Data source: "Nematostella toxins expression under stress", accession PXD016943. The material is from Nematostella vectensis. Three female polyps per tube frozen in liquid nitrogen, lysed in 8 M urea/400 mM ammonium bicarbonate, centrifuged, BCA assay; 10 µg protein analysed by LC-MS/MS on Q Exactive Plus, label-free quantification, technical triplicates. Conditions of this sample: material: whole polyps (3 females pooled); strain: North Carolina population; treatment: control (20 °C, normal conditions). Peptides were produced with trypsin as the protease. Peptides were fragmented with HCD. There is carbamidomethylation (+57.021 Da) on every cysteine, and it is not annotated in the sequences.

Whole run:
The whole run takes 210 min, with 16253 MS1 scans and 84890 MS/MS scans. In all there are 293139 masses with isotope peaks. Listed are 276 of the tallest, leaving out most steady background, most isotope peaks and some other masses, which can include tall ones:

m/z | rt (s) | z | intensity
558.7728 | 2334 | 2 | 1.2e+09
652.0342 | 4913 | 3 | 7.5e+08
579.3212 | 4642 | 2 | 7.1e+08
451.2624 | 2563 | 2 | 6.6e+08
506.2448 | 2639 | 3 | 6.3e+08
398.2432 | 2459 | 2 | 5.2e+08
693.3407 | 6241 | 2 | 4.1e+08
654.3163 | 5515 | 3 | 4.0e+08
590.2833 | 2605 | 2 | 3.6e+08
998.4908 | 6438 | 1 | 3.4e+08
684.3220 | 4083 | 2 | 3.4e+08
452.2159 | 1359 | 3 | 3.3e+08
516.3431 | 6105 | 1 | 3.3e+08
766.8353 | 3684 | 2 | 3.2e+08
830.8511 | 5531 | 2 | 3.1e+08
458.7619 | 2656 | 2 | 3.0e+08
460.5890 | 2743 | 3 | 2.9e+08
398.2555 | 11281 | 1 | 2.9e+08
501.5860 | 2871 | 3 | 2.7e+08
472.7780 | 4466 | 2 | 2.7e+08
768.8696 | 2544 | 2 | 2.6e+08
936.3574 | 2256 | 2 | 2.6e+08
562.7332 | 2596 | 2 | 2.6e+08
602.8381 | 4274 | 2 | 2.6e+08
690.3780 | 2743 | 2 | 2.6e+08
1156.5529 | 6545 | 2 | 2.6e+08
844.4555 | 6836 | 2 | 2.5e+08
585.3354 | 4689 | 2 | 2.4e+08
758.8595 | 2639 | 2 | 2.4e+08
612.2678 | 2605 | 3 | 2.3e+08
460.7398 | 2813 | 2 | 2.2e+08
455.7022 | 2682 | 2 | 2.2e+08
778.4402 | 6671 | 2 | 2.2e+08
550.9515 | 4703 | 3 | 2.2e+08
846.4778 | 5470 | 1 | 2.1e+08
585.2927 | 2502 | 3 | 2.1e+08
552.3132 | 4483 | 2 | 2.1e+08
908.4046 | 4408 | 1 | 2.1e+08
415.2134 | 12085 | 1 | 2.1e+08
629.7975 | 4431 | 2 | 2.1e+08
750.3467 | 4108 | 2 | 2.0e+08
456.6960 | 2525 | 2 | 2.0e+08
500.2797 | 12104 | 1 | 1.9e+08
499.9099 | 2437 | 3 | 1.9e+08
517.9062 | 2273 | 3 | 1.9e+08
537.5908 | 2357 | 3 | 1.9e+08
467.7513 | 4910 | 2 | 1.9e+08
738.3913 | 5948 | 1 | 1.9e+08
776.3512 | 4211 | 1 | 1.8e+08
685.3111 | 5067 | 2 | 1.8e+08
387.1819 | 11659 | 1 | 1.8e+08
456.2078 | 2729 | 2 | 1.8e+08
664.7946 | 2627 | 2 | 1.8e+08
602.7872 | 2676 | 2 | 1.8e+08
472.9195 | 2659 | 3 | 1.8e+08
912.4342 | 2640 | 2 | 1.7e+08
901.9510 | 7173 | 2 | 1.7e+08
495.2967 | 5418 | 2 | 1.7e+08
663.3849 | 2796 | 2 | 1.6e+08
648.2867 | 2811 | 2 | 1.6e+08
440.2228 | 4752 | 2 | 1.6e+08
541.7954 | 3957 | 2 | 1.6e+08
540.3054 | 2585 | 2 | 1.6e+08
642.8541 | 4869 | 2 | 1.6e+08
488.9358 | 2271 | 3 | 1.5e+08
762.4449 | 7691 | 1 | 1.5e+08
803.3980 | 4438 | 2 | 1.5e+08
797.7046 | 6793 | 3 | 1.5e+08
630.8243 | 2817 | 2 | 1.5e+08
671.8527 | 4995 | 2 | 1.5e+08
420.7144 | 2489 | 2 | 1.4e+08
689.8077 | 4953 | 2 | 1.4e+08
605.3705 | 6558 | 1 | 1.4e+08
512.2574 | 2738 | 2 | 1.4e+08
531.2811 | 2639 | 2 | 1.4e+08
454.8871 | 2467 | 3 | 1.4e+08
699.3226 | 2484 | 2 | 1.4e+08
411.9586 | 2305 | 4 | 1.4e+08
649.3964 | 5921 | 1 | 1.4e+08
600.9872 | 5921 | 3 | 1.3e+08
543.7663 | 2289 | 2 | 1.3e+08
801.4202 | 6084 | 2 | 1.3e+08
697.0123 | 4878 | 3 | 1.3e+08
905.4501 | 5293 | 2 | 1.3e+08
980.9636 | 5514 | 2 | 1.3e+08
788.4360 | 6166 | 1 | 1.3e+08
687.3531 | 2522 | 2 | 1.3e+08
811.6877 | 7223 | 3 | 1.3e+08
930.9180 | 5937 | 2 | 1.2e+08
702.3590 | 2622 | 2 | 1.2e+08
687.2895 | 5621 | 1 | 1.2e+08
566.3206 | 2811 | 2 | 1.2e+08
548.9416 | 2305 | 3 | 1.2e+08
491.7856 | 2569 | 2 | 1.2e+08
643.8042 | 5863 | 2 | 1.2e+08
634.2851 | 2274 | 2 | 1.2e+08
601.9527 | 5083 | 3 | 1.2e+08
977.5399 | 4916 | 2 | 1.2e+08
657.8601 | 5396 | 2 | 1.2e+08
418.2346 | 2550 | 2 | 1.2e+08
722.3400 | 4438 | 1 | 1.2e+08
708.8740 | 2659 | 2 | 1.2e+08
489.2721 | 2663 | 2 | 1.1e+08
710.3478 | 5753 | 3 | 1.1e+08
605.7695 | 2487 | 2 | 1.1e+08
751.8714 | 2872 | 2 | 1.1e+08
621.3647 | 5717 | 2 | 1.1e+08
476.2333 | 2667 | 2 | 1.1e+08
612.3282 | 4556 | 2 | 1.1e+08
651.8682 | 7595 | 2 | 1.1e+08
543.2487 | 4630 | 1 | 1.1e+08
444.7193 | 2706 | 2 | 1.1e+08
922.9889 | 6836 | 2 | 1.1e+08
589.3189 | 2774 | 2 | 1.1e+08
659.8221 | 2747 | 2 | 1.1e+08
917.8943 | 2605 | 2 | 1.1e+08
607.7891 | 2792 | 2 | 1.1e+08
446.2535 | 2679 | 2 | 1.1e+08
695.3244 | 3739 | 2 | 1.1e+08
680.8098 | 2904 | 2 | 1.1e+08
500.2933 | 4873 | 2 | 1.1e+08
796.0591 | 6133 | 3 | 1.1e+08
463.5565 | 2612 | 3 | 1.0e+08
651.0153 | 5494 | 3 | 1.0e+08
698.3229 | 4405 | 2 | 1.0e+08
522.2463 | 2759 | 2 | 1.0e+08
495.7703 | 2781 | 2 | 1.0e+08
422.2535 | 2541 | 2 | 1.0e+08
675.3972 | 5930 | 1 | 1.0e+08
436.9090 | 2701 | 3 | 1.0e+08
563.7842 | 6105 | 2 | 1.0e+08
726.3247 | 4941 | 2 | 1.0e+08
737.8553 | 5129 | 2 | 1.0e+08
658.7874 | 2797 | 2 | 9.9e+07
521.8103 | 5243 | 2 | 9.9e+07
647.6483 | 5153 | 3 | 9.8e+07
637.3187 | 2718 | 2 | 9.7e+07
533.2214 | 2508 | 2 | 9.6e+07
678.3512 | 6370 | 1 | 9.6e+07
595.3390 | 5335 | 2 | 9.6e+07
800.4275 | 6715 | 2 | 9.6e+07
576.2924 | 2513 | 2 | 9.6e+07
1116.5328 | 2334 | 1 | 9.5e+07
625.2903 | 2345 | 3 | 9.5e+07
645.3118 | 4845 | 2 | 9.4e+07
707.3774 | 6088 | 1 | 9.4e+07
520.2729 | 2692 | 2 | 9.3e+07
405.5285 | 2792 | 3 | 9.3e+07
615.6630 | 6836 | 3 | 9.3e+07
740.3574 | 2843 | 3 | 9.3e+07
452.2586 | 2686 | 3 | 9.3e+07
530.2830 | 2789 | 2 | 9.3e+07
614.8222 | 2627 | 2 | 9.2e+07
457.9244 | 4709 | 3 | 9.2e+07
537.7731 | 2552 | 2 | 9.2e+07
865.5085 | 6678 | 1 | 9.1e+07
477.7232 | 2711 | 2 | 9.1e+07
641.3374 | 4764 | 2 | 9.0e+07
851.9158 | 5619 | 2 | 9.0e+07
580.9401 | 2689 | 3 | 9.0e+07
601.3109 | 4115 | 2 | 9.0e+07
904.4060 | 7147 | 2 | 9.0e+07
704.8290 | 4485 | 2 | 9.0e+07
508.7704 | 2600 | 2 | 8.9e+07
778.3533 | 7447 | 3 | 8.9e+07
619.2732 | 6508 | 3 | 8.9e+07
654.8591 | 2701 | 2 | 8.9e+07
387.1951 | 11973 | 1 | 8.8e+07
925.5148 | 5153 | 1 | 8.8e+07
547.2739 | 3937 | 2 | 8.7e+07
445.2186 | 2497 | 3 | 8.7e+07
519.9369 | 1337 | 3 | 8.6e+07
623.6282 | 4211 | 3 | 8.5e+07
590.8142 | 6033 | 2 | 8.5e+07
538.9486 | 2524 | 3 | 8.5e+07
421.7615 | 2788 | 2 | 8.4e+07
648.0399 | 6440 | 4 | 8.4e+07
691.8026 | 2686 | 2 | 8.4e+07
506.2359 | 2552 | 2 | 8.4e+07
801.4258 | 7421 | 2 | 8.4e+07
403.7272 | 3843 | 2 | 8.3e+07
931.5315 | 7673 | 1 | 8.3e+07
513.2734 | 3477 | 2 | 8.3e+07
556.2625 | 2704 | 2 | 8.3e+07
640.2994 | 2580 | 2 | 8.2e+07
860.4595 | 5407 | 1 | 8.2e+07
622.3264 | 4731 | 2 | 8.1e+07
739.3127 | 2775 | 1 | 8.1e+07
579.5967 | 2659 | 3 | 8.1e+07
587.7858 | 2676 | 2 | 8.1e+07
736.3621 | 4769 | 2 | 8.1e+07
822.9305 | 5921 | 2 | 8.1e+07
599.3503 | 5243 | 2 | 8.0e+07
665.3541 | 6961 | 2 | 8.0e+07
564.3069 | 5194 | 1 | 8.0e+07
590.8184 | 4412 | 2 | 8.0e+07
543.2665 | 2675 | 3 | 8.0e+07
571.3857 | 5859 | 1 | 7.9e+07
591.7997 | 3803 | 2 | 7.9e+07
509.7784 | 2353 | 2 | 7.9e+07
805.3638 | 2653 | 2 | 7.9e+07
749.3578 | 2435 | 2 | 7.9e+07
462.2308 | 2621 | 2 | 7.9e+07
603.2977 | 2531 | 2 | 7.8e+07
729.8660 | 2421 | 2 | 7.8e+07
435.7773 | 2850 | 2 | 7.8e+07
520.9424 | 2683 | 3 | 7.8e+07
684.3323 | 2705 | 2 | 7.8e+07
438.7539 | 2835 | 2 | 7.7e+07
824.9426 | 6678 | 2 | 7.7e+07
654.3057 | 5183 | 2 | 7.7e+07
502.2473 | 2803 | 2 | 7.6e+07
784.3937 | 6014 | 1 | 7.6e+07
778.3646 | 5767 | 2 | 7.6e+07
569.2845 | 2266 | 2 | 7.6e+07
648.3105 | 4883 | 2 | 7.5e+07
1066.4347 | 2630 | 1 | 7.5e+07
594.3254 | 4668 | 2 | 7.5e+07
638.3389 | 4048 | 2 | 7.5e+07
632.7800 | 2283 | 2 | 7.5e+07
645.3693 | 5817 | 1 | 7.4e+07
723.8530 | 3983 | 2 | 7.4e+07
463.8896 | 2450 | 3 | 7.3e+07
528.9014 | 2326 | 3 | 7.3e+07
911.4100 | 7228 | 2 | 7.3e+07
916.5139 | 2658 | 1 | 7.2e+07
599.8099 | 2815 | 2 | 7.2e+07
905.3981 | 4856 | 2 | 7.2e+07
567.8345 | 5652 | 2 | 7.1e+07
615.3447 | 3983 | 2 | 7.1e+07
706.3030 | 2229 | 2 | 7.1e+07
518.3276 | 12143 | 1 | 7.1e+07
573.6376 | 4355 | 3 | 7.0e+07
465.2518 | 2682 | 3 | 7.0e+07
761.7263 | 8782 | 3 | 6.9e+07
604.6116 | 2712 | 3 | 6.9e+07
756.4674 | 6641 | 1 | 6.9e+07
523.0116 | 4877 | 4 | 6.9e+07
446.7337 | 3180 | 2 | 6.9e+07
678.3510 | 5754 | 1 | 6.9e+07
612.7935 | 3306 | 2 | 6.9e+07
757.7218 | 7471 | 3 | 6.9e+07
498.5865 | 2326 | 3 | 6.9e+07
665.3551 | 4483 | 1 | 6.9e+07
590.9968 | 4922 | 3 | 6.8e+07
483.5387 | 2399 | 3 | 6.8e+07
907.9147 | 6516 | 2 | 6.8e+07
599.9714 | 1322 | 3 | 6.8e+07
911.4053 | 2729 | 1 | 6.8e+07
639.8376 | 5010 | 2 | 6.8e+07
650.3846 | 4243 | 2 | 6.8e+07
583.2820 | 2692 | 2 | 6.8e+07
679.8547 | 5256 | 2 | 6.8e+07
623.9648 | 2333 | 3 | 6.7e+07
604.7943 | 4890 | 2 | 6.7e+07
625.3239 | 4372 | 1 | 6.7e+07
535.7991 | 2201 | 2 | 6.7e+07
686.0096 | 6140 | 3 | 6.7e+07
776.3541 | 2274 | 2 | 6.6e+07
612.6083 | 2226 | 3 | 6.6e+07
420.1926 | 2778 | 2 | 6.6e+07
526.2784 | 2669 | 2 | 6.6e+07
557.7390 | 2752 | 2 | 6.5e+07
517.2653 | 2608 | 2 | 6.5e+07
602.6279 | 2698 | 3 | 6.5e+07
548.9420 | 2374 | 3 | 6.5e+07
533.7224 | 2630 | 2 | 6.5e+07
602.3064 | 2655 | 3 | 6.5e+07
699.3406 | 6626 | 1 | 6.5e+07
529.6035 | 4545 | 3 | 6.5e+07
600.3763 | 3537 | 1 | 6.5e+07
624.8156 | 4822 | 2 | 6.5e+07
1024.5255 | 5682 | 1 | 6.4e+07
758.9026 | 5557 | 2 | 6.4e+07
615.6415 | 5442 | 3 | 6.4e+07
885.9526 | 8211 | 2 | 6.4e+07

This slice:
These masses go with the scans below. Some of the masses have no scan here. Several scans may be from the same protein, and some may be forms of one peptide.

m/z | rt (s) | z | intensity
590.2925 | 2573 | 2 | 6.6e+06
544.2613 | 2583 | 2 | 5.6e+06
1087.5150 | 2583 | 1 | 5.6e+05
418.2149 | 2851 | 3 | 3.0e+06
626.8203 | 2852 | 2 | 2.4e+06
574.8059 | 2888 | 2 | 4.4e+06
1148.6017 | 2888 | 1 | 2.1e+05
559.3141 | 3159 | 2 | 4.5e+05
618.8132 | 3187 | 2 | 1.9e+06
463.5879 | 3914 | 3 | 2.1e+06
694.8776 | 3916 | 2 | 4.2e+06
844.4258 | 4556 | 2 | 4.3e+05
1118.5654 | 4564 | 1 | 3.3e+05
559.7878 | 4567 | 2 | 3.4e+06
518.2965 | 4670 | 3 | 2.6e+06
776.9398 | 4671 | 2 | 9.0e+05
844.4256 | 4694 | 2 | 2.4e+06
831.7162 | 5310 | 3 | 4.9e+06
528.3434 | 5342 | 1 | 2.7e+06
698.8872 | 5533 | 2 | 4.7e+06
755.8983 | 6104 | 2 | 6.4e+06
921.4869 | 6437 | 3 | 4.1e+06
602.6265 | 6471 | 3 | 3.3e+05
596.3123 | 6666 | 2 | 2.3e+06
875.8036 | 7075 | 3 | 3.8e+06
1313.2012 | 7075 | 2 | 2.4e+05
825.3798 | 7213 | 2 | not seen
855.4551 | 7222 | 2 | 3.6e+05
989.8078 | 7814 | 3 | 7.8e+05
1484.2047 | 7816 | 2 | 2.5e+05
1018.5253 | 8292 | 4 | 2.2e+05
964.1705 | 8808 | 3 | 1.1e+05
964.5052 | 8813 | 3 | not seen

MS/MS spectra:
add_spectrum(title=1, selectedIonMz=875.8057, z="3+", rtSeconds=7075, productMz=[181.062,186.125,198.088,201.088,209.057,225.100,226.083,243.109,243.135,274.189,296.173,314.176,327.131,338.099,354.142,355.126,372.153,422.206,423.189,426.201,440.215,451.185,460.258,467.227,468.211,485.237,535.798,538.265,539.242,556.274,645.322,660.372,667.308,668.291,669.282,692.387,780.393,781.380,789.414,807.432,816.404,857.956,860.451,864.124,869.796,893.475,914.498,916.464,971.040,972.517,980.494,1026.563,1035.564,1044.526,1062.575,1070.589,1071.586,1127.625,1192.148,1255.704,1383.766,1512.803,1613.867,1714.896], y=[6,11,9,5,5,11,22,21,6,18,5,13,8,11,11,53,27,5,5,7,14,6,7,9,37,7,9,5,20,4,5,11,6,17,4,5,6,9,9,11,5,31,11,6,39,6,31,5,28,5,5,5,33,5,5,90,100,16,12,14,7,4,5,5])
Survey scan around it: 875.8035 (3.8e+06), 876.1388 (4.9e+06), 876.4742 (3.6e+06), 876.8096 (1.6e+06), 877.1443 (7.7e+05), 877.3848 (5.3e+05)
Interpreted peaks:
ion	m/z
internal GK	186.125
internal AE	201.088
b2-H2O	225.100
b2-NH3	226.083
b2	243.109
internal EL	243.135
y2	274.189
b3-H2O	354.142
b3-NH3	355.126
b3	372.153
y4	460.258
b4-H2O	467.227
b4-NH3	468.211
b4	485.237
y10²⁺	535.798
b5-H2O	538.265
b5	556.274
y6	660.372
b6-H2O	667.308
b6-NH3	668.291
y13²⁺	692.387
b7-H2O	780.393
b7-NH3	781.380
y7	789.414
y15²⁺	807.432
y16²⁺	857.956
y8	860.451
precursor-H2O³⁺	869.796
b8-H2O	893.475
y17²⁺	914.498
y18²⁺	971.040
y19-H2O²⁺	1026.563
y19²⁺	1035.564
y20-NH3²⁺	1062.575
y10	1070.589
y10 isotope	1071.586
y21²⁺	1127.625
y22²⁺	1192.148
y12	1255.704
y13	1383.766
y14	1512.803
y15	1613.867
y16	1714.896
Top candidate: QNELAELLTTEQGKPLAESLGEVR [99%]
From: Succinate-semialdehyde dehydrogenase (NEMVEDRAFT_v1g162370, A7RT61)

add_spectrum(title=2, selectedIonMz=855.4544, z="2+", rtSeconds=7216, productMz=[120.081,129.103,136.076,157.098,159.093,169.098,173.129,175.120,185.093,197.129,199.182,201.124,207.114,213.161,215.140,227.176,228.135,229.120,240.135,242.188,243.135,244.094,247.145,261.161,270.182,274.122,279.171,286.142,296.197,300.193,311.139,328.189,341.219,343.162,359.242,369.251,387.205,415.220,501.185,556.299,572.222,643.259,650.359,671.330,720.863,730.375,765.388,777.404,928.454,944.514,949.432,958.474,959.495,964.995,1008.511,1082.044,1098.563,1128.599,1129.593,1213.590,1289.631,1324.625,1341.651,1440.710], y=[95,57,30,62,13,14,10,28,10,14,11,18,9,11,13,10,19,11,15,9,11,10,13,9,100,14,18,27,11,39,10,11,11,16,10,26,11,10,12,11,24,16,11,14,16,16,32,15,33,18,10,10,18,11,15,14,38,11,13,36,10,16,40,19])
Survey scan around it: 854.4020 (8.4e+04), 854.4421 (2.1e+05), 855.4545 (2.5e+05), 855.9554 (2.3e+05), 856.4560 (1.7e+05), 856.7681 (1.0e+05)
Interpreted peaks:
ion	m/z
F immonium	120.081
a1	129.103
Y immonium	136.076
b1	157.098
y1	175.120
internal IV	213.161
internal VQ	228.135
a2	242.188
internal QD	244.094
b2	270.182
internal DGI	286.142
internal IVQ	341.219
internal VQD	343.162
b3	369.251
y5	650.359
y11²⁺	671.330
y12²⁺	720.863
y6	765.388
y13²⁺	777.404
y7	928.454
y9	1098.563
y10	1213.590
y11-NH3	1324.625
y11	1341.651
y12	1440.710
Top candidate: [Carbamyl]-IIVQDGIYDEFAKR [85%] or other [15%]
From: Succinate-semialdehyde dehydrogenase (NEMVEDRAFT_v1g162370, A7RT61)

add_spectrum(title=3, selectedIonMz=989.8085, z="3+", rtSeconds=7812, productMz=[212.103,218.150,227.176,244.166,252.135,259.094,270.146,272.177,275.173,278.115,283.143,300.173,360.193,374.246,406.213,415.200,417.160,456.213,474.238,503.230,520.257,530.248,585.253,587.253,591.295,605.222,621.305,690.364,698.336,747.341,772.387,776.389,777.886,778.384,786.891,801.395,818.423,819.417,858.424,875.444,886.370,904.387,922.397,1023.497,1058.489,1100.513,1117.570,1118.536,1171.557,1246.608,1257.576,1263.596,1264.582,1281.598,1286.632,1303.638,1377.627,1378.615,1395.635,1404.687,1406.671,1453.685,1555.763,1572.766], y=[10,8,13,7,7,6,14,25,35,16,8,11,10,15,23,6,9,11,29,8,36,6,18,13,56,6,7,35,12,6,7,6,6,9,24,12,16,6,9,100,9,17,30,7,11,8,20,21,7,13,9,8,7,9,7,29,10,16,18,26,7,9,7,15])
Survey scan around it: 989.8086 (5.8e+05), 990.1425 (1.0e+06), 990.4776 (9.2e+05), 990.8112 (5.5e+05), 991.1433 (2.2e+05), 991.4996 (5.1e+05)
Interpreted peaks:
ion	m/z
internal NP	212.103
y2	218.150
internal PAT-H2O	252.135
internal EE	259.094
internal PAT	270.146
a2	272.177
y3	275.173
internal YN	278.115
internal NPA	283.143
b2	300.173
internal PVY	360.193
y4	406.213
b3	415.200
internal PATGE	456.213
internal PVYN	474.238
y5-NH3	503.230
y5	520.257
internal PATGEE	585.253
b5	587.253
y6	591.295
y7	690.364
y16-H2O²⁺	777.886
y16-NH3²⁺	778.384
y16²⁺	786.891
y8-NH3	801.395
y8	818.423
y9-NH3	858.424
y9	875.444
b8-H2O	904.387
b8	922.397
y20²⁺	1023.497
b10-H2O	1100.513
y11	1117.570
y12	1246.608
b11	1281.598
y13	1303.638
b12-H2O	1377.627
b12-NH3	1378.615
b12	1395.635
y14	1404.687
y16-NH3	1555.763
y16	1572.766
Top candidate: WLDGDSTFPVYNPATGEELGQVANMGAK [99%]
From: Succinate-semialdehyde dehydrogenase (NEMVEDRAFT_v1g162370, A7RT61)

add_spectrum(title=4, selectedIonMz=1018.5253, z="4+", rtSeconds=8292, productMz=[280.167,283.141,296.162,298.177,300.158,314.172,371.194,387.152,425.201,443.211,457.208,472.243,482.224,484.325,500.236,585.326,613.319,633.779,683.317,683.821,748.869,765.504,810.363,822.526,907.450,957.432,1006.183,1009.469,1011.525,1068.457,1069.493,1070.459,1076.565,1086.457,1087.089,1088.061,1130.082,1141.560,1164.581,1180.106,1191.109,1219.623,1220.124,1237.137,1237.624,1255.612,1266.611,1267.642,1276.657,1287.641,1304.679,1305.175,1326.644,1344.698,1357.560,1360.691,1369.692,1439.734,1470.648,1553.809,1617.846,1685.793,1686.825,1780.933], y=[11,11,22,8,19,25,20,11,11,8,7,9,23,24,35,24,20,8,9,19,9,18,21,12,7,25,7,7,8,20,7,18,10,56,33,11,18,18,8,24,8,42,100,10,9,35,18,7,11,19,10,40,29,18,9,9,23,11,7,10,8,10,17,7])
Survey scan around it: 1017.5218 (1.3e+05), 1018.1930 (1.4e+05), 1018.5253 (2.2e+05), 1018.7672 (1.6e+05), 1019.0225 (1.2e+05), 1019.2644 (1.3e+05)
Interpreted peaks:
ion	m/z
internal PTV-H2O	280.167
internal PQG	283.141
internal PTV	298.177
y4	484.325
b11-H2O²⁺	633.779
b12-H2O²⁺	683.317
b12-NH3²⁺	683.821
b13²⁺	748.869
y7	765.504
b7	810.363
y8	822.526
b8	957.432
b9-H2O	1068.457
b9	1086.457
y20²⁺	1130.082
y22²⁺	1237.137
y23²⁺	1287.641
Top candidate: HPQGENFFEPTVLTDVSPDMLVCKEETFGPLAPLVR with an M+1 precursor [90%]
From: Succinate-semialdehyde dehydrogenase (NEMVEDRAFT_v1g162370, A7RT61)

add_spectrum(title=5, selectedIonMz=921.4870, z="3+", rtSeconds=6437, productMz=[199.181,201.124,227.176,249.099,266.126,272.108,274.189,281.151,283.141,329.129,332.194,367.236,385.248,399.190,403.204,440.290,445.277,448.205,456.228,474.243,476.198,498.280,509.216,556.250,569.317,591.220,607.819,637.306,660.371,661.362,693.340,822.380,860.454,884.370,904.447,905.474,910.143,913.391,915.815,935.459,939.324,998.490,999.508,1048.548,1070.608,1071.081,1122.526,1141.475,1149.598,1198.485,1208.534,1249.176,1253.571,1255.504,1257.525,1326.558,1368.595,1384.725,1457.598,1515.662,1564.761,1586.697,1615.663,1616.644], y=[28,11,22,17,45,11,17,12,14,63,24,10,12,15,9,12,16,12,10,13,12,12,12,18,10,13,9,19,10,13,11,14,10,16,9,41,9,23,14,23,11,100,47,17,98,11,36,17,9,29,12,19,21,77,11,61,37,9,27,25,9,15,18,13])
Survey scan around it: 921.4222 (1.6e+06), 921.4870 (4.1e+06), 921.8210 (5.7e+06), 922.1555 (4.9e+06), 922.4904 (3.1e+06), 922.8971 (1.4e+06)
Compared with scan 1, this peptide measures about 137.04 Da heavier. The peaks in common include scan 1's y2, y6 and y8.
Interpreted peaks:
ion	m/z
b2-NH3	249.099
b2	266.126
y2	274.189
b4	509.216
y6	660.371
b6	693.340
b7	822.380
y8	860.454
precursor-NH3³⁺	915.815
b8	935.459
b9	1048.548
y20²⁺	1071.081
b10	1149.598
y23²⁺	1249.176
b14	1564.761
Top candidate: HQNELAELLTTEQGKPLAESLGEVR [99%]
From: Succinate-semialdehyde dehydrogenase (NEMVEDRAFT_v1g162370, A7RT61)

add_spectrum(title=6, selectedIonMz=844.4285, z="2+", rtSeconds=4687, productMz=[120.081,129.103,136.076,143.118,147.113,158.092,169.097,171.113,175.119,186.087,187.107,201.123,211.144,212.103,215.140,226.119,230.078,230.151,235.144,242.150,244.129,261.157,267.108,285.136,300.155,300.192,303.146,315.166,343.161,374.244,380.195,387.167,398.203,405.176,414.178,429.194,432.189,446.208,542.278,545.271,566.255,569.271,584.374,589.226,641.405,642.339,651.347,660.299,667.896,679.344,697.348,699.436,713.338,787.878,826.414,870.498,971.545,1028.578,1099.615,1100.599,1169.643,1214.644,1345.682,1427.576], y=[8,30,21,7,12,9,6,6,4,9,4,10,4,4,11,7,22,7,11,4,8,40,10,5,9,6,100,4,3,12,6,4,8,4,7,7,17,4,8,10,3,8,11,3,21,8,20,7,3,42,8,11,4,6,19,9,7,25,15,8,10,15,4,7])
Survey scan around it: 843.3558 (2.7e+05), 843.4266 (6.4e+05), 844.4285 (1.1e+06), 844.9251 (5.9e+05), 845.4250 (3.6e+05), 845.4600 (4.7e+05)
Interpreted peaks:
ion	m/z
y1-H2O	129.103
a2	143.118
y1	147.113
b2	171.113
internal GN[Deamidated]G	230.078
y2-NH3	244.129
y2	261.157
a4	315.166
b4	343.161
y3	374.244
y5	584.374
b6	589.226
y6	641.405
y16²⁺	787.878
y8	870.498
y9	971.545
y10	1028.578
y11	1099.615
y12	1214.644
y13	1345.682
Top candidate: IGN[Deamidated]GMDAGTTQGPLINK [98%]
From: Succinate-semialdehyde dehydrogenase (NEMVEDRAFT_v1g162370, A7RT61)

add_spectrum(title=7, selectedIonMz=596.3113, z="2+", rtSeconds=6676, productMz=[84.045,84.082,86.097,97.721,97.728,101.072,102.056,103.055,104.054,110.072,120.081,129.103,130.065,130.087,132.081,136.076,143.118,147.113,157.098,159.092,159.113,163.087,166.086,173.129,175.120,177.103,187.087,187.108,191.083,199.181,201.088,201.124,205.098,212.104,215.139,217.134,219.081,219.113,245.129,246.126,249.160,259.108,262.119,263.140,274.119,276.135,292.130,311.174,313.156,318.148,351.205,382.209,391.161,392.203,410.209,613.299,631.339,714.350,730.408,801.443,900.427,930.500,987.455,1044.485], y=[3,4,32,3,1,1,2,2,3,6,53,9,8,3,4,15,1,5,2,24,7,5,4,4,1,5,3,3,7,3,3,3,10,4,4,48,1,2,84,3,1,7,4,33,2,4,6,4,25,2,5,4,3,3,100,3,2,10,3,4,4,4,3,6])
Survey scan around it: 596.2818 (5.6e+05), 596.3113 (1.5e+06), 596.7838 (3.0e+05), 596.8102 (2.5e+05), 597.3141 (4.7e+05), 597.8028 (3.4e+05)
Interpreted peaks:
ion	m/z
E-H2O immonium	84.045
K-NH3 immonium	84.082
L/I immonium	86.097
Q immonium	101.072
E immonium	102.056
F immonium	120.081
y1-H2O	129.103
y1-NH3	130.087
y1	147.113
a1	163.087
b1	191.083
b2	262.119
b3	391.161
y5	631.339
y6	730.408
y7	801.443
y8	930.500
Top candidate: [Carbamyl]-FAEAVDQQLK [65%] or other [35%]
From: Succinate-semialdehyde dehydrogenase (NEMVEDRAFT_v1g162370, A7RT61), if the peptide is right

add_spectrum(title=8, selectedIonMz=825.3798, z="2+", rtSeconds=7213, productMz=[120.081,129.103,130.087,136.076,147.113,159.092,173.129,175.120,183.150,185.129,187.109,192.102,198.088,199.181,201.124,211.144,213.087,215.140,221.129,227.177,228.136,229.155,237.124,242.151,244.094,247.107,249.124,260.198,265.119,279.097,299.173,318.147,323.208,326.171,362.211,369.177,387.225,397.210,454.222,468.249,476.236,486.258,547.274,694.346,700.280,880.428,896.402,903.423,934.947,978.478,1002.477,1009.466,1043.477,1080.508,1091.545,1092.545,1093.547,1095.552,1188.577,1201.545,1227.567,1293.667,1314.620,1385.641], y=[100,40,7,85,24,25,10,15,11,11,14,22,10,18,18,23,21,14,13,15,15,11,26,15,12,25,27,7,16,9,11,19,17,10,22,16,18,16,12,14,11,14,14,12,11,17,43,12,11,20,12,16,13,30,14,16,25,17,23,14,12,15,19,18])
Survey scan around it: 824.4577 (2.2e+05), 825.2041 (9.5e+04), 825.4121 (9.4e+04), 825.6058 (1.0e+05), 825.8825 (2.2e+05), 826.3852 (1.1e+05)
Interpreted peaks:
ion	m/z
F immonium	120.081
y1-H2O	129.103
y1-NH3	130.087
Y immonium	136.076
y1	147.113
W immonium	159.092
y2-NH3	201.124
a2	237.124
b2-H2O	247.107
b2	265.119
b3-H2O	318.147
y4	476.236
y5	547.274
y6	694.346
y7	880.428
y8	1009.466
y9	1080.508
y10	1227.567
y11	1314.620
y12	1385.641
Top candidate: YTASFAEWFAEEAK [99%]
From: Succinate-semialdehyde dehydrogenase (NEMVEDRAFT_v1g162370, A7RT61)

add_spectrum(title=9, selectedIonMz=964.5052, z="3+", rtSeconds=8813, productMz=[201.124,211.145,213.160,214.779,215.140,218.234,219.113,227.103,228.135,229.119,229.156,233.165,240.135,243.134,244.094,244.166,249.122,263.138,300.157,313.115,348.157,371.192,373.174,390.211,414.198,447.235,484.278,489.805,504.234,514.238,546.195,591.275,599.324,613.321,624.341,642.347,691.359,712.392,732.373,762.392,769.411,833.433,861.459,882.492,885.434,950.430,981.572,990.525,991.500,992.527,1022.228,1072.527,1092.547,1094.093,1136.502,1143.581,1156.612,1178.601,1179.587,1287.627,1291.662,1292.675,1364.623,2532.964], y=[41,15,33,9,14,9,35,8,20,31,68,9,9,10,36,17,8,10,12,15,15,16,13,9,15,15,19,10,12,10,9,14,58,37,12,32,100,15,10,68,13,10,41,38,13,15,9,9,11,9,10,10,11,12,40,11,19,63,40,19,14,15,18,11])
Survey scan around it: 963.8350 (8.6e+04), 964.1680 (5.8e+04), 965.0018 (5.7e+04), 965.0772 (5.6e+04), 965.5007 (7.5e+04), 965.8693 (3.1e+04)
Interpreted peaks:
ion	m/z
b3	300.157
b4	371.192
y3	390.211
y4	447.235
b5	484.278
b6	613.321
y6	691.359
b7	712.392
y7	762.392
b8	769.411
y8	861.459
b9	882.492
b10	981.572
y11	1178.601
y12	1291.662
y12 isotope	1292.675
Top candidate: VAEALEVGLVGVNESMISTEVAPFGGWK with an M+2 precursor [95%]
From: Succinate-semialdehyde dehydrogenase (NEMVEDRAFT_v1g162370, A7RT61)

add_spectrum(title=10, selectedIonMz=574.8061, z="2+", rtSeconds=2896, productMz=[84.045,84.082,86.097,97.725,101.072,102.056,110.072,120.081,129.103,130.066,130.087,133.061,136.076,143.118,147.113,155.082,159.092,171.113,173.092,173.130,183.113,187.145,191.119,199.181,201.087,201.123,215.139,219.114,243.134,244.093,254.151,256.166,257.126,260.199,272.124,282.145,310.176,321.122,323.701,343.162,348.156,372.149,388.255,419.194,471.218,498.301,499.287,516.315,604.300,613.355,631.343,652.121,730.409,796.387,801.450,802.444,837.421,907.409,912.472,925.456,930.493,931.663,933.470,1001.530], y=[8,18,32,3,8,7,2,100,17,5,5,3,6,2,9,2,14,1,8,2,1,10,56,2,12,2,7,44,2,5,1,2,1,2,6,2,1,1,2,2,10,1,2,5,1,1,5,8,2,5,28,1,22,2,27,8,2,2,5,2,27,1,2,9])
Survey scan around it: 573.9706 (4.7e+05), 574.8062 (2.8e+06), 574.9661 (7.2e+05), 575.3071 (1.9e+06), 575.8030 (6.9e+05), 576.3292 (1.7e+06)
Interpreted peaks:
ion	m/z
E-H2O immonium	84.045
K-NH3 immonium	84.082
L/I immonium	86.097
Q immonium	101.072
E immonium	102.056
F immonium	120.081
y1-H2O	129.103
y1-NH3	130.087
internal AV-CO	143.118
y1	147.113
internal AV	171.113
internal AE-CO	173.092
a2	191.119
internal AE	201.087
b2	219.114
internal DQ	244.093
internal QQ	257.126
y2	260.199
internal AEA	272.124
internal VDQ	343.162
b3	348.156
y3	388.255
b4	419.194
internal VDQQ	471.218
y4-NH3	499.287
y4	516.315
y5	631.343
y6	730.409
y7	801.450
y8	930.493
y9	1001.530
Top candidate: FAEAVDQQLK [99%]
From: Succinate-semialdehyde dehydrogenase (NEMVEDRAFT_v1g162370, A7RT61)

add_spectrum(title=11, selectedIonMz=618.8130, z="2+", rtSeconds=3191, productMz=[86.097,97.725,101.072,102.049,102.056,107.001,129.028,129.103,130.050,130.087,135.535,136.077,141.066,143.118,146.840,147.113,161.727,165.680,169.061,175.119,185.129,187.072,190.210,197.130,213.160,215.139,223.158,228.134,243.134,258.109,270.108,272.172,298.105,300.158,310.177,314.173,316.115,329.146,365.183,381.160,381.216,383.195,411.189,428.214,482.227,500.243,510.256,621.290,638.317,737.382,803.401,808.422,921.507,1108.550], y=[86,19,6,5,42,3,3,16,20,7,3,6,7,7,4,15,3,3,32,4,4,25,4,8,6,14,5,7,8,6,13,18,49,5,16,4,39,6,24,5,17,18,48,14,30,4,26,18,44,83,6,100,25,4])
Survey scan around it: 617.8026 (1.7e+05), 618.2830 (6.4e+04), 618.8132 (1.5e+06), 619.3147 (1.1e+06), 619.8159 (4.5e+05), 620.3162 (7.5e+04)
Interpreted peaks:
ion	m/z
L/I immonium	86.097
Q immonium	101.072
a1	102.056
y1-H2O	129.103
y1-NH3	130.087
Y immonium	136.077
y1	147.113
b2-H2O	169.061
internal LA	185.129
b2	187.072
internal EL-CO	215.139
internal VQ	228.134
internal EL	243.134
internal QE	258.109
b3-H2O	298.105
internal GEL	300.158
y2	310.177
internal ELA	314.173
b3	316.115
internal QEA	329.146
y3	381.216
b4-H2O	411.189
internal AVQE	428.214
b5-H2O	482.227
y4	510.256
y5-NH3	621.290
y5	638.317
y6	737.382
y7	808.422
y8	921.507
Top candidate: EGELAVQEAYK [99%]
From: Succinate-semialdehyde dehydrogenase (NEMVEDRAFT_v1g162370, A7RT61)

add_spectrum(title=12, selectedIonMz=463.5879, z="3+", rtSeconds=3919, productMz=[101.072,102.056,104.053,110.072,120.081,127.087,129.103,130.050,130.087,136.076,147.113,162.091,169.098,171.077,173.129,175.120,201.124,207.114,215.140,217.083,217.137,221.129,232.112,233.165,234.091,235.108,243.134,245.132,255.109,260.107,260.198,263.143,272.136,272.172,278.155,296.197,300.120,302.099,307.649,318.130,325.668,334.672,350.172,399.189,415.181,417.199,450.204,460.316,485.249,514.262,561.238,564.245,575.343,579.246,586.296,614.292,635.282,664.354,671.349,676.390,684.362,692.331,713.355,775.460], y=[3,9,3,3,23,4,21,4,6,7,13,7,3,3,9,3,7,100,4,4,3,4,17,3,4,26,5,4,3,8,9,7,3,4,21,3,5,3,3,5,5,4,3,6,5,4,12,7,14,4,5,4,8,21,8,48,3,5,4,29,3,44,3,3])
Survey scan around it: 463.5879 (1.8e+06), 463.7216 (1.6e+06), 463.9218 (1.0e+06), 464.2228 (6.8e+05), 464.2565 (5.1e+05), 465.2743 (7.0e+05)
Interpreted peaks:
ion	m/z
E immonium	102.056
y1-H2O	129.103
y1-NH3	130.087
y1	147.113
b2-NH3	255.109
y2	260.198
b2	272.136
internal TDT-H2O	300.120
b5²⁺	307.649
internal TDT	318.130
internal VTDT	417.199
y4	460.316
b4	485.249
y5	575.343
a5	586.296
b5	614.292
y6	676.390
b6	713.355
y7	775.460
Top candidate: DRVNEVTDTVLK [99%]
From: Succinate-semialdehyde dehydrogenase (NEMVEDRAFT_v1g162370, A7RT61)

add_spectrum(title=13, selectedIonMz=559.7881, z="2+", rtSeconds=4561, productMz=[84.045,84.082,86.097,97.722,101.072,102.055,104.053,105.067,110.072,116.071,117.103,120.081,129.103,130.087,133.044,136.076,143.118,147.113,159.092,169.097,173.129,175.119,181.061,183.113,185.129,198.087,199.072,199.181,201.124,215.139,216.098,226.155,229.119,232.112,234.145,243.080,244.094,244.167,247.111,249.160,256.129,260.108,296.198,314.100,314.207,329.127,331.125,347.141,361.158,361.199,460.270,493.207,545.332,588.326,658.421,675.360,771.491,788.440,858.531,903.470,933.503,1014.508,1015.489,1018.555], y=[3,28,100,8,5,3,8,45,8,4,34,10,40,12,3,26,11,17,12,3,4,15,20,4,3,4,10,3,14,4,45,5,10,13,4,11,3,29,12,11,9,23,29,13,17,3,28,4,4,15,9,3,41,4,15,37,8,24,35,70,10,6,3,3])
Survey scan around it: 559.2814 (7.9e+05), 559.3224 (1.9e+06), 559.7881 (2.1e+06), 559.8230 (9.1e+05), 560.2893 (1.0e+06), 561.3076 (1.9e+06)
Interpreted peaks:
ion	m/z
Q-NH3 immonium	84.045
L/I immonium	86.097
Q immonium	101.072
W immonium	159.092
y1	175.119
b2-H2O	198.087
b2-NH3	199.072
b2	216.098
b3-NH3	314.100
b3	331.125
y2	361.199
y3	460.270
y4	588.326
y5	675.360
y6	788.440
y7	903.470
y8-NH3	1014.508
Top candidate: SQDLSQVWR [99%]
From: Succinate-semialdehyde dehydrogenase (NEMVEDRAFT_v1g162370, A7RT61)

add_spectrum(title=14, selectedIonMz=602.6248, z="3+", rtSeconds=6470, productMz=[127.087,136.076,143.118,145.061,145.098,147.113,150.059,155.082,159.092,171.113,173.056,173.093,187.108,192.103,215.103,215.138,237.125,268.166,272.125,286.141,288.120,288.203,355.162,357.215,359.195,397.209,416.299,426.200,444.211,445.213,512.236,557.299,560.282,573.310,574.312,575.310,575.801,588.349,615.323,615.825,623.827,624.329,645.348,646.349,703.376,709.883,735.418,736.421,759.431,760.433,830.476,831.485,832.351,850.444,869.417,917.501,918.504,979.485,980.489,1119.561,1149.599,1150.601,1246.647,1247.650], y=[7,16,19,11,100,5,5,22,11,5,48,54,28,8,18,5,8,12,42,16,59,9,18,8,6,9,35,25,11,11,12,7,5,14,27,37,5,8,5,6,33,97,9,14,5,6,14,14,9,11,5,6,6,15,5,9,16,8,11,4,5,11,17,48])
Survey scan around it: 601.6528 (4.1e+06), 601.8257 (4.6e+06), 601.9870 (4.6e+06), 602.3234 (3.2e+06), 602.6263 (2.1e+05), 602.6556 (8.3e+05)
Interpreted peaks:
ion	m/z
Y immonium	136.076
W immonium	159.092
a2	237.125
y6	703.376
y7	850.444
Top candidate: YTASFAEWFAEEAKR [60%] or other [40%]
From: Succinate-semialdehyde dehydrogenase (NEMVEDRAFT_v1g162370, A7RT61), if the peptide is right

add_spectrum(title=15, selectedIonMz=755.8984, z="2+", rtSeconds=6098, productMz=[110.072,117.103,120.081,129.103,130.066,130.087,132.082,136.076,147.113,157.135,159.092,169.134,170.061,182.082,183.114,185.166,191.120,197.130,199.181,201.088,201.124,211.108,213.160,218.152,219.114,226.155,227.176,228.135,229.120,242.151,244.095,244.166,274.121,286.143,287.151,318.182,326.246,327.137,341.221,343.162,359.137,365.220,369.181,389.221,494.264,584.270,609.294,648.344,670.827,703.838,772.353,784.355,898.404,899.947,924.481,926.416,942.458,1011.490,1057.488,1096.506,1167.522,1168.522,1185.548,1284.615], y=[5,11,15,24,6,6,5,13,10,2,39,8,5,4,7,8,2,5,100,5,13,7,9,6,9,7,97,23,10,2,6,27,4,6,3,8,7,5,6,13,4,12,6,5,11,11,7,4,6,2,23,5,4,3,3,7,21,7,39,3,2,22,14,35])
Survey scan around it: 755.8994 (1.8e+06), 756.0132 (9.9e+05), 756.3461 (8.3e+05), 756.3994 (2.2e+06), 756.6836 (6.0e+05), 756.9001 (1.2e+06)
Interpreted peaks:
ion	m/z
F immonium	120.081
y1-H2O	129.103
y1-NH3	130.087
Y immonium	136.076
y1	147.113
internal IV-CO	185.166
internal FA-CO	191.120
a2	199.181
y2-NH3	201.124
internal IV	213.160
y2	218.152
internal FA	219.114
b2	227.176
internal VQ	228.135
internal QD	244.095
internal DGI	286.143
b3	326.246
internal IVQ	341.221
internal VQD	343.162
y3	365.220
y4	494.264
y10-H2O²⁺	584.270
y5	609.294
y6	772.353
y8	942.458
y9	1057.488
y10-NH3	1168.522
y10	1185.548
y11	1284.615
Top candidate: IIVQDGIYDEFAK [99%]
From: Succinate-semialdehyde dehydrogenase (NEMVEDRAFT_v1g162370, A7RT61)

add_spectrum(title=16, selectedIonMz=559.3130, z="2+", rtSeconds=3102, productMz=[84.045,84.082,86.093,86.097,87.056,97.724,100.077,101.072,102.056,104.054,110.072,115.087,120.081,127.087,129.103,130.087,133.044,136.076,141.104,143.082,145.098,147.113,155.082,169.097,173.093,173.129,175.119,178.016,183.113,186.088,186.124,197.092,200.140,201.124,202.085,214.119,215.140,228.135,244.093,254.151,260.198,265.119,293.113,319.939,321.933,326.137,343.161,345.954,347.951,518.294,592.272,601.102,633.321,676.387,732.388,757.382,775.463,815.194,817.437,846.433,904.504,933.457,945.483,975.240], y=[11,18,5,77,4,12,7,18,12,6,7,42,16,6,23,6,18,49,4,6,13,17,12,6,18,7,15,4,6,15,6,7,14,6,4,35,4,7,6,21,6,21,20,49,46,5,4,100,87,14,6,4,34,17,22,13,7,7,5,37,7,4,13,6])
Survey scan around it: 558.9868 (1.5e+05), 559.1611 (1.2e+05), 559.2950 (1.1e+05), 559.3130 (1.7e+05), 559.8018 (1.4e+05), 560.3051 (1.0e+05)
Relative to scan 12, this peptide measures about 271.13 Da lighter. Shared peaks include that scan's y1, y2, y6 and y7. Moved by the same mass: scan 12's b4 to 214.119 (b2 here), b5 to 343.161 (b3 here).
Interpreted peaks:
ion	m/z
E-H2O immonium	84.045
K-NH3 immonium	84.082
L/I immonium	86.097
N immonium	87.056
E immonium	102.056
y1-H2O	129.103
y1-NH3	130.087
y1	147.113
a2	186.124
b2-NH3	197.092
b2	214.119
y2	260.198
b3-NH3	326.137
b3	343.161
y6	676.387
y7	775.463
y8	904.504
Top candidate: VNEVTDTVLK [99%]
From: Succinate-semialdehyde dehydrogenase (NEMVEDRAFT_v1g162370, A7RT61)

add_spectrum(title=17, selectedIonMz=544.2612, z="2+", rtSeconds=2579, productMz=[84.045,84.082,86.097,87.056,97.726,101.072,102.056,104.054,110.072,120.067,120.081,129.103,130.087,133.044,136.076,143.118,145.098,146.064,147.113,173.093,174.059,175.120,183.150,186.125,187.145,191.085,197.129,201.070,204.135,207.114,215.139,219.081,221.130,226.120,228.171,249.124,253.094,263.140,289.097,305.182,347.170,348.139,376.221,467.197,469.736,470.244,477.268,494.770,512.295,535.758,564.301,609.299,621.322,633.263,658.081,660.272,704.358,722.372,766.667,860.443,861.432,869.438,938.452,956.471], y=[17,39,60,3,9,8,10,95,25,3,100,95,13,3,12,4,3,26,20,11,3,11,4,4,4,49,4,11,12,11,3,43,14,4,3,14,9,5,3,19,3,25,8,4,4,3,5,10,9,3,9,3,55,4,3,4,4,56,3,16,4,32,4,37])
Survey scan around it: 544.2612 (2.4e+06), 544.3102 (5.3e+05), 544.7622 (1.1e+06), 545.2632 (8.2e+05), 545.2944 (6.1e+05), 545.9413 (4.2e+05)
Interpreted peaks:
ion	m/z
K-NH3 immonium	84.082
M immonium	104.054
F immonium	120.081
y1-H2O	129.103
y1-NH3	130.087
internal TA-CO	145.098
y1	147.113
internal TA	173.093
y2-H2O	186.125
a2	191.085
b2-H2O	201.070
y2	204.135
b2	219.081
internal FT-CO	221.130
internal FT	249.124
y3	305.182
b3-H2O	348.139
y4	376.221
b4	467.197
y10-H2O²⁺	469.736
y5	477.268
y6	564.301
y7	621.322
y8-H2O	704.358
y8	722.372
y9	869.438
y10-H2O	938.452
y10	956.471
Top candidate: MSFTGSTATGK [99%]
From: Succinate-semialdehyde dehydrogenase (NEMVEDRAFT_v1g162370, A7RT61)

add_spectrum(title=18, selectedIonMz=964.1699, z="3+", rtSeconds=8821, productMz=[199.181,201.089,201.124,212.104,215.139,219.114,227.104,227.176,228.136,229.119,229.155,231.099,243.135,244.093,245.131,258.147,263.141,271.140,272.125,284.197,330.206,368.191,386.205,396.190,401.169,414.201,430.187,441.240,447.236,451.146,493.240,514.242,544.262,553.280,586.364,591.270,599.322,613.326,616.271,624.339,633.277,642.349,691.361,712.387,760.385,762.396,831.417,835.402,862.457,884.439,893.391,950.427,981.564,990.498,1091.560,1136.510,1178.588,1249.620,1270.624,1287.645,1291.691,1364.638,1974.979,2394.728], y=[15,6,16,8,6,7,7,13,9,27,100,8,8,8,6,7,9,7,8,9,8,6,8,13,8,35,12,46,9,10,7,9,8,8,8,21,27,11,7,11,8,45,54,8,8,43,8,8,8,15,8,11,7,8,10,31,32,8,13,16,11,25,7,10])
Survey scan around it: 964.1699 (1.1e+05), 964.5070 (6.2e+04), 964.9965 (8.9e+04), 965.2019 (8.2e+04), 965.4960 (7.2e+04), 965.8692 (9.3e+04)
Interpreted peaks:
ion	m/z
internal GVN	271.140
internal AEA	272.125
y4	447.236
b6	613.326
y6	691.361
b7	712.387
y7	762.396
b10	981.564
y9	990.498
y10	1091.560
y11	1178.588
y12	1291.691
Top candidate: VAEALEVGLVGVNESMISTEVAPFGGWK with an M+1 precursor [85%] or other [15%]
From: Succinate-semialdehyde dehydrogenase (NEMVEDRAFT_v1g162370, A7RT61)

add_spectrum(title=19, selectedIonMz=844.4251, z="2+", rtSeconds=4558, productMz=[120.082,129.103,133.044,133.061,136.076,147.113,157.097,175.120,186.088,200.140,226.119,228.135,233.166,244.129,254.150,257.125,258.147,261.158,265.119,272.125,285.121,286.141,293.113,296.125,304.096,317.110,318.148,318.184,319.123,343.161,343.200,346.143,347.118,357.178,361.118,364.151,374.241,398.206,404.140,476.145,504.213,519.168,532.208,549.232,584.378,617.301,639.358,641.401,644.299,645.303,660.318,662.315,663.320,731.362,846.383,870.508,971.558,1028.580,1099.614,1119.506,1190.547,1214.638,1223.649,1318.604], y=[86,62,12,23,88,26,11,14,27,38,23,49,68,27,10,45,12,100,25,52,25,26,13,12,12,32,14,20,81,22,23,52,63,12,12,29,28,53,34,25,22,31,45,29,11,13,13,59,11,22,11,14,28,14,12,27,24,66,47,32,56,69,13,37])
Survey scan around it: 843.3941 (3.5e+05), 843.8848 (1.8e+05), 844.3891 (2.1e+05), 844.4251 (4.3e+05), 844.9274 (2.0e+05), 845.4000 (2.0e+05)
The same precursor as scan 6, but 2 min earlier. The peaks in common include scan 6's y3, y5, y6, y8, y9, y10, y11 and y12.
Interpreted peaks:
ion	m/z
y1-H2O	129.103
y1	147.113
y2-NH3	244.129
a3	258.147
y2	261.158
b3	286.141
internal N[Deamidated]GM	304.096
b4	343.161
internal GN[Deamidated]GM	361.118
y3	374.241
y5	584.378
y6	641.401
y8	870.508
y9	971.558
y10	1028.580
y11	1099.614
y12	1214.638
Top candidate: IGN[Deamidated]GMDAGTTQGPLINK [95%]
From: Succinate-semialdehyde dehydrogenase (NEMVEDRAFT_v1g162370, A7RT61)

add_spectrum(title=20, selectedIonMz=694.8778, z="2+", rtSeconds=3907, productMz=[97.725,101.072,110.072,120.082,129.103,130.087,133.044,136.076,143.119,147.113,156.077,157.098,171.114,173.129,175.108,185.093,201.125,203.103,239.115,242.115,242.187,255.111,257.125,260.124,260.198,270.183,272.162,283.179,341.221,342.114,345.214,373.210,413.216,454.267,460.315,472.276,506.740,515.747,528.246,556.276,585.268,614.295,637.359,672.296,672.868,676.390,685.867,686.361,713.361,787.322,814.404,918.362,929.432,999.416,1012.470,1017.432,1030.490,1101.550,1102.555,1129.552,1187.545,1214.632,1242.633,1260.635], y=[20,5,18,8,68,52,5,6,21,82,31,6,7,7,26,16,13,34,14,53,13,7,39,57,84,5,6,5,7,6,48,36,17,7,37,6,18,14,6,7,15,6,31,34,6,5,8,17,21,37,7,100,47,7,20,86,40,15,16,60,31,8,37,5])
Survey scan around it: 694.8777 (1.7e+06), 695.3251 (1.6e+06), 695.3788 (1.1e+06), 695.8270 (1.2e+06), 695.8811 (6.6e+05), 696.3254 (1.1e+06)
Same neutral mass as scan 12, at another charge and at about the same time. Shared peaks include that scan's b5, b6, y1, y2, y4 and y6.
Interpreted peaks:
ion	m/z
y1-H2O	129.103
y1-NH3	130.087
y1	147.113
y2-H2O	242.187
b2-NH3	255.111
y2	260.198
y4	460.315
b9-H2O²⁺	506.740
b9²⁺	515.747
b10-H2O²⁺	556.276
b5	614.295
y11²⁺	637.359
y6	676.390
precursor-H2O²⁺	685.867
precursor-NH3²⁺	686.361
b6	713.361
b7	814.404
b8	929.432
b9-H2O	1012.470
b9	1030.490
a10	1101.550
a10 isotope	1102.555
b10	1129.552
b11	1242.633
Top candidate: DRVNEVTDTVLK [99%]
From: Succinate-semialdehyde dehydrogenase (NEMVEDRAFT_v1g162370, A7RT61)

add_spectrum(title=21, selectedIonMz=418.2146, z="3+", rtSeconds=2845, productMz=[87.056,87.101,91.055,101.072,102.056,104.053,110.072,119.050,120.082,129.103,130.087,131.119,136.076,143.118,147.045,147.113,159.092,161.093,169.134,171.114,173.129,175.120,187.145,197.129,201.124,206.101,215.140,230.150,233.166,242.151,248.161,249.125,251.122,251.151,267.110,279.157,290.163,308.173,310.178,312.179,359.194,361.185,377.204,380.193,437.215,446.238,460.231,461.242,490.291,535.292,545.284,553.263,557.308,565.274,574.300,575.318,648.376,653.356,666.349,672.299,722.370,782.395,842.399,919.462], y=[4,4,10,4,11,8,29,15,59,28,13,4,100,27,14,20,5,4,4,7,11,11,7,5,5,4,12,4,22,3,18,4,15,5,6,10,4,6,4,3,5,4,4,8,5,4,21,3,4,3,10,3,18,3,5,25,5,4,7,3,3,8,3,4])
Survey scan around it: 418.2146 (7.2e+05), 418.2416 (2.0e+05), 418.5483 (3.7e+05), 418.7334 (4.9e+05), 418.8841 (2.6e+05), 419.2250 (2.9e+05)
Interpreted peaks:
ion	m/z
E immonium	102.056
H immonium	110.072
y1-H2O	129.103
y1-NH3	130.087
Y immonium	136.076
y1	147.113
y2-H2O	230.150
y2	248.161
internal GIH	308.173
y3-H2O	359.194
y3	377.204
internal IHE	380.193
internal GIHE	437.215
y7²⁺	460.231
y4	490.291
y9²⁺	545.284
y5	653.356
y6	782.395
y7	919.462
Top candidate: YGIHEYLETK [99%]
From: Succinate-semialdehyde dehydrogenase (NEMVEDRAFT_v1g162370, A7RT61)

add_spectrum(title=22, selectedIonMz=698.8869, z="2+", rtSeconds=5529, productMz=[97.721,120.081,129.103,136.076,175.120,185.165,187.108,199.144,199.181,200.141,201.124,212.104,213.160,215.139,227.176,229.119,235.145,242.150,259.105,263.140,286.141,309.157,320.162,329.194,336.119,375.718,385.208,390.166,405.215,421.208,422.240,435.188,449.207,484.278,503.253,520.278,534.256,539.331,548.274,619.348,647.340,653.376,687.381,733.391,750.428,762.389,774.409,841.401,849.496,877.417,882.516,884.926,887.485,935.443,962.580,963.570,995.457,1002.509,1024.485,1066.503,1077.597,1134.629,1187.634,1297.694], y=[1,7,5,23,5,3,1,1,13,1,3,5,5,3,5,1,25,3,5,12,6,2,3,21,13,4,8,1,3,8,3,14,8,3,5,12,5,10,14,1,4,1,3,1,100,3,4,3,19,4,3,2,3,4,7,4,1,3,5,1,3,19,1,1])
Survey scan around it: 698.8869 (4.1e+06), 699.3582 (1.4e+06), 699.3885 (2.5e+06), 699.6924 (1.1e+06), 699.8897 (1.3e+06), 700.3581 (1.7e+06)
Interpreted peaks:
ion	m/z
Y immonium	136.076
y1	175.120
internal IV-CO	185.165
internal DI-CO	201.124
internal PN	212.104
internal IV	213.160
internal DI	229.119
a2	235.145
b2	263.140
internal GDI	286.141
internal PNP	309.157
b3	320.162
y3	329.194
internal YGD	336.119
y7²⁺	375.718
internal GDIV	385.208
internal PNPI	422.240
b4	435.188
internal YGDI	449.207
a5	520.278
y5	539.331
b5	548.274
a6	619.348
b6	647.340
y6	653.376
y7	750.428
y8	849.496
y9	962.580
y11	1134.629
y12	1297.694
Top candidate: VYGDIVPNPIPGR [99%]
From: Succinate-semialdehyde dehydrogenase (NEMVEDRAFT_v1g162370, A7RT61)

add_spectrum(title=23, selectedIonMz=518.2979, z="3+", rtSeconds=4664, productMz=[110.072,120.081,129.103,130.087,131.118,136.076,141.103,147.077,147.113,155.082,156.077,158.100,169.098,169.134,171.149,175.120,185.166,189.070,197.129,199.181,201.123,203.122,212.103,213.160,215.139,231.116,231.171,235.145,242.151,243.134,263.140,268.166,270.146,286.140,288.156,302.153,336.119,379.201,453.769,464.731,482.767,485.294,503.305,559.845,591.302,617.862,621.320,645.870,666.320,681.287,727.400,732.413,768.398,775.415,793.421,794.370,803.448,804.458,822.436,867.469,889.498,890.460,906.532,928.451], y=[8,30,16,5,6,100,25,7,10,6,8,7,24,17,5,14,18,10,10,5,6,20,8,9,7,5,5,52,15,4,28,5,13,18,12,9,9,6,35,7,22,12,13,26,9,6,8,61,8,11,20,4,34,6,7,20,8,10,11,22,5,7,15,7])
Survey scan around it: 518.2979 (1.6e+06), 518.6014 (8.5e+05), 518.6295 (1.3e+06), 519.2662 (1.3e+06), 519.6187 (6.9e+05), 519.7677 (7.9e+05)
Relative to scan 22, this peptide measures about 156.11 Da heavier. Recurring here: scan 22's b2 and y1. Shifted by that mass, divided by the ion's charge: scan 22's y3 to 485.294 (y4 here), y7 to 906.532 (y8 here), y7²⁺ to 453.769 (y8²⁺ here).
Interpreted peaks:
ion	m/z
Y immonium	136.076
internal PG	155.082
internal VP-CO	169.134
y1	175.120
internal IV-CO	185.166
internal VP	197.129
internal PN	212.103
internal IV	213.160
a2	235.145
b2	263.140
internal IPG	268.166
internal GDI	286.140
b3-H2O	302.153
internal YGD	336.119
y8²⁺	453.769
y4	485.294
y9²⁺	503.305
y10²⁺	559.845
y12²⁺	645.870
y13²⁺	727.400
y8-NH3	889.498
y8	906.532
Top candidate: VYGDIVPNPIPGRR [99%]
From: Succinate-semialdehyde dehydrogenase (NEMVEDRAFT_v1g162370, A7RT61)

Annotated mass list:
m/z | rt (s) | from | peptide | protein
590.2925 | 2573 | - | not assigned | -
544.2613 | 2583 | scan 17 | MSFTGSTATGK | Succinate-semialdehyde dehydrogenase (A7RT61)
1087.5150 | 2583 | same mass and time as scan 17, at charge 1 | MSFTGSTATGK | Succinate-semialdehyde dehydrogenase (A7RT61)
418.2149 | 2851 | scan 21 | YGIHEYLETK | Succinate-semialdehyde dehydrogenase (A7RT61)
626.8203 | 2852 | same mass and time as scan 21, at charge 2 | YGIHEYLETK | Succinate-semialdehyde dehydrogenase (A7RT61)
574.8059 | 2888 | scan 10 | FAEAVDQQLK | Succinate-semialdehyde dehydrogenase (A7RT61)
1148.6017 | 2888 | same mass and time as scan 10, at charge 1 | FAEAVDQQLK | Succinate-semialdehyde dehydrogenase (A7RT61)
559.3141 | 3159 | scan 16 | VNEVTDTVLK | Succinate-semialdehyde dehydrogenase (A7RT61)
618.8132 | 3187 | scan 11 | EGELAVQEAYK | Succinate-semialdehyde dehydrogenase (A7RT61)
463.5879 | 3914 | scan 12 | DRVNEVTDTVLK | Succinate-semialdehyde dehydrogenase (A7RT61)
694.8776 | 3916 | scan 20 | DRVNEVTDTVLK | Succinate-semialdehyde dehydrogenase (A7RT61)
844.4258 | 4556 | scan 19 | IGN[Deamidated]GMDAGTTQGPLINK | Succinate-semialdehyde dehydrogenase (A7RT61)
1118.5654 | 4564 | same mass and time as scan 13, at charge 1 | SQDLSQVWR | Succinate-semialdehyde dehydrogenase (A7RT61)
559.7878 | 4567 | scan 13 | SQDLSQVWR | Succinate-semialdehyde dehydrogenase (A7RT61)
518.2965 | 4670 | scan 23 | VYGDIVPNPIPGRR | Succinate-semialdehyde dehydrogenase (A7RT61)
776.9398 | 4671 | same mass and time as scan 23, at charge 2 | VYGDIVPNPIPGRR | Succinate-semialdehyde dehydrogenase (A7RT61)
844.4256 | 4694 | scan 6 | IGN[Deamidated]GMDAGTTQGPLINK | Succinate-semialdehyde dehydrogenase (A7RT61)
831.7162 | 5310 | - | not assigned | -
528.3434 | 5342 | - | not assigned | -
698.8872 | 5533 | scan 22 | VYGDIVPNPIPGR | Succinate-semialdehyde dehydrogenase (A7RT61)
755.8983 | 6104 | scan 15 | IIVQDGIYDEFAK | Succinate-semialdehyde dehydrogenase (A7RT61)
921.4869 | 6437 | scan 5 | HQNELAELLTTEQGKPLAESLGEVR | Succinate-semialdehyde dehydrogenase (A7RT61)
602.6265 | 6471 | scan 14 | YTASFAEWFAEEAKR (uncertain) | Succinate-semialdehyde dehydrogenase (A7RT61), if the peptide is right
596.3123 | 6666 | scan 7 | [Carbamyl]-FAEAVDQQLK (uncertain) | Succinate-semialdehyde dehydrogenase (A7RT61), if the peptide is right
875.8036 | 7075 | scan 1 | QNELAELLTTEQGKPLAESLGEVR | Succinate-semialdehyde dehydrogenase (A7RT61)
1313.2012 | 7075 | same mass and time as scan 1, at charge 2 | QNELAELLTTEQGKPLAESLGEVR | Succinate-semialdehyde dehydrogenase (A7RT61)
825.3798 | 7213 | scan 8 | YTASFAEWFAEEAK | Succinate-semialdehyde dehydrogenase (A7RT61)
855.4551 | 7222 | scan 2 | [Carbamyl]-IIVQDGIYDEFAKR | Succinate-semialdehyde dehydrogenase (A7RT61)
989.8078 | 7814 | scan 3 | WLDGDSTFPVYNPATGEELGQVANMGAK | Succinate-semialdehyde dehydrogenase (A7RT61)
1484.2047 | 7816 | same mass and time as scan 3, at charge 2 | WLDGDSTFPVYNPATGEELGQVANMGAK | Succinate-semialdehyde dehydrogenase (A7RT61)
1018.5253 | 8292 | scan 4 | HPQGENFFEPTVLTDVSPDMLVCKEETFGPLAPLVR with an M+1 precursor | Succinate-semialdehyde dehydrogenase (A7RT61)
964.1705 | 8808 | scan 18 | VAEALEVGLVGVNESMISTEVAPFGGWK with an M+1 precursor | Succinate-semialdehyde dehydrogenase (A7RT61)
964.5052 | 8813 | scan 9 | VAEALEVGLVGVNESMISTEVAPFGGWK with an M+2 precursor | Succinate-semialdehyde dehydrogenase (A7RT61)

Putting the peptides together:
- Scans 1, 2, 3, 4, 5, 6, 8, 9, 10, 11, 12, 13, 15, 16, 17, 18, 19, 20, 21, 22 and 23: 18 peptides of Succinate-semialdehyde dehydrogenase (NEMVEDRAFT_v1g162370, A7RT61). These scans cover residues 21-59, 86-124, 126-139, 214-225, 232-242, 298-338, 365-400, 424-460 and 471-480 of its 491 residues. Scans 7 and 14 may belong here too.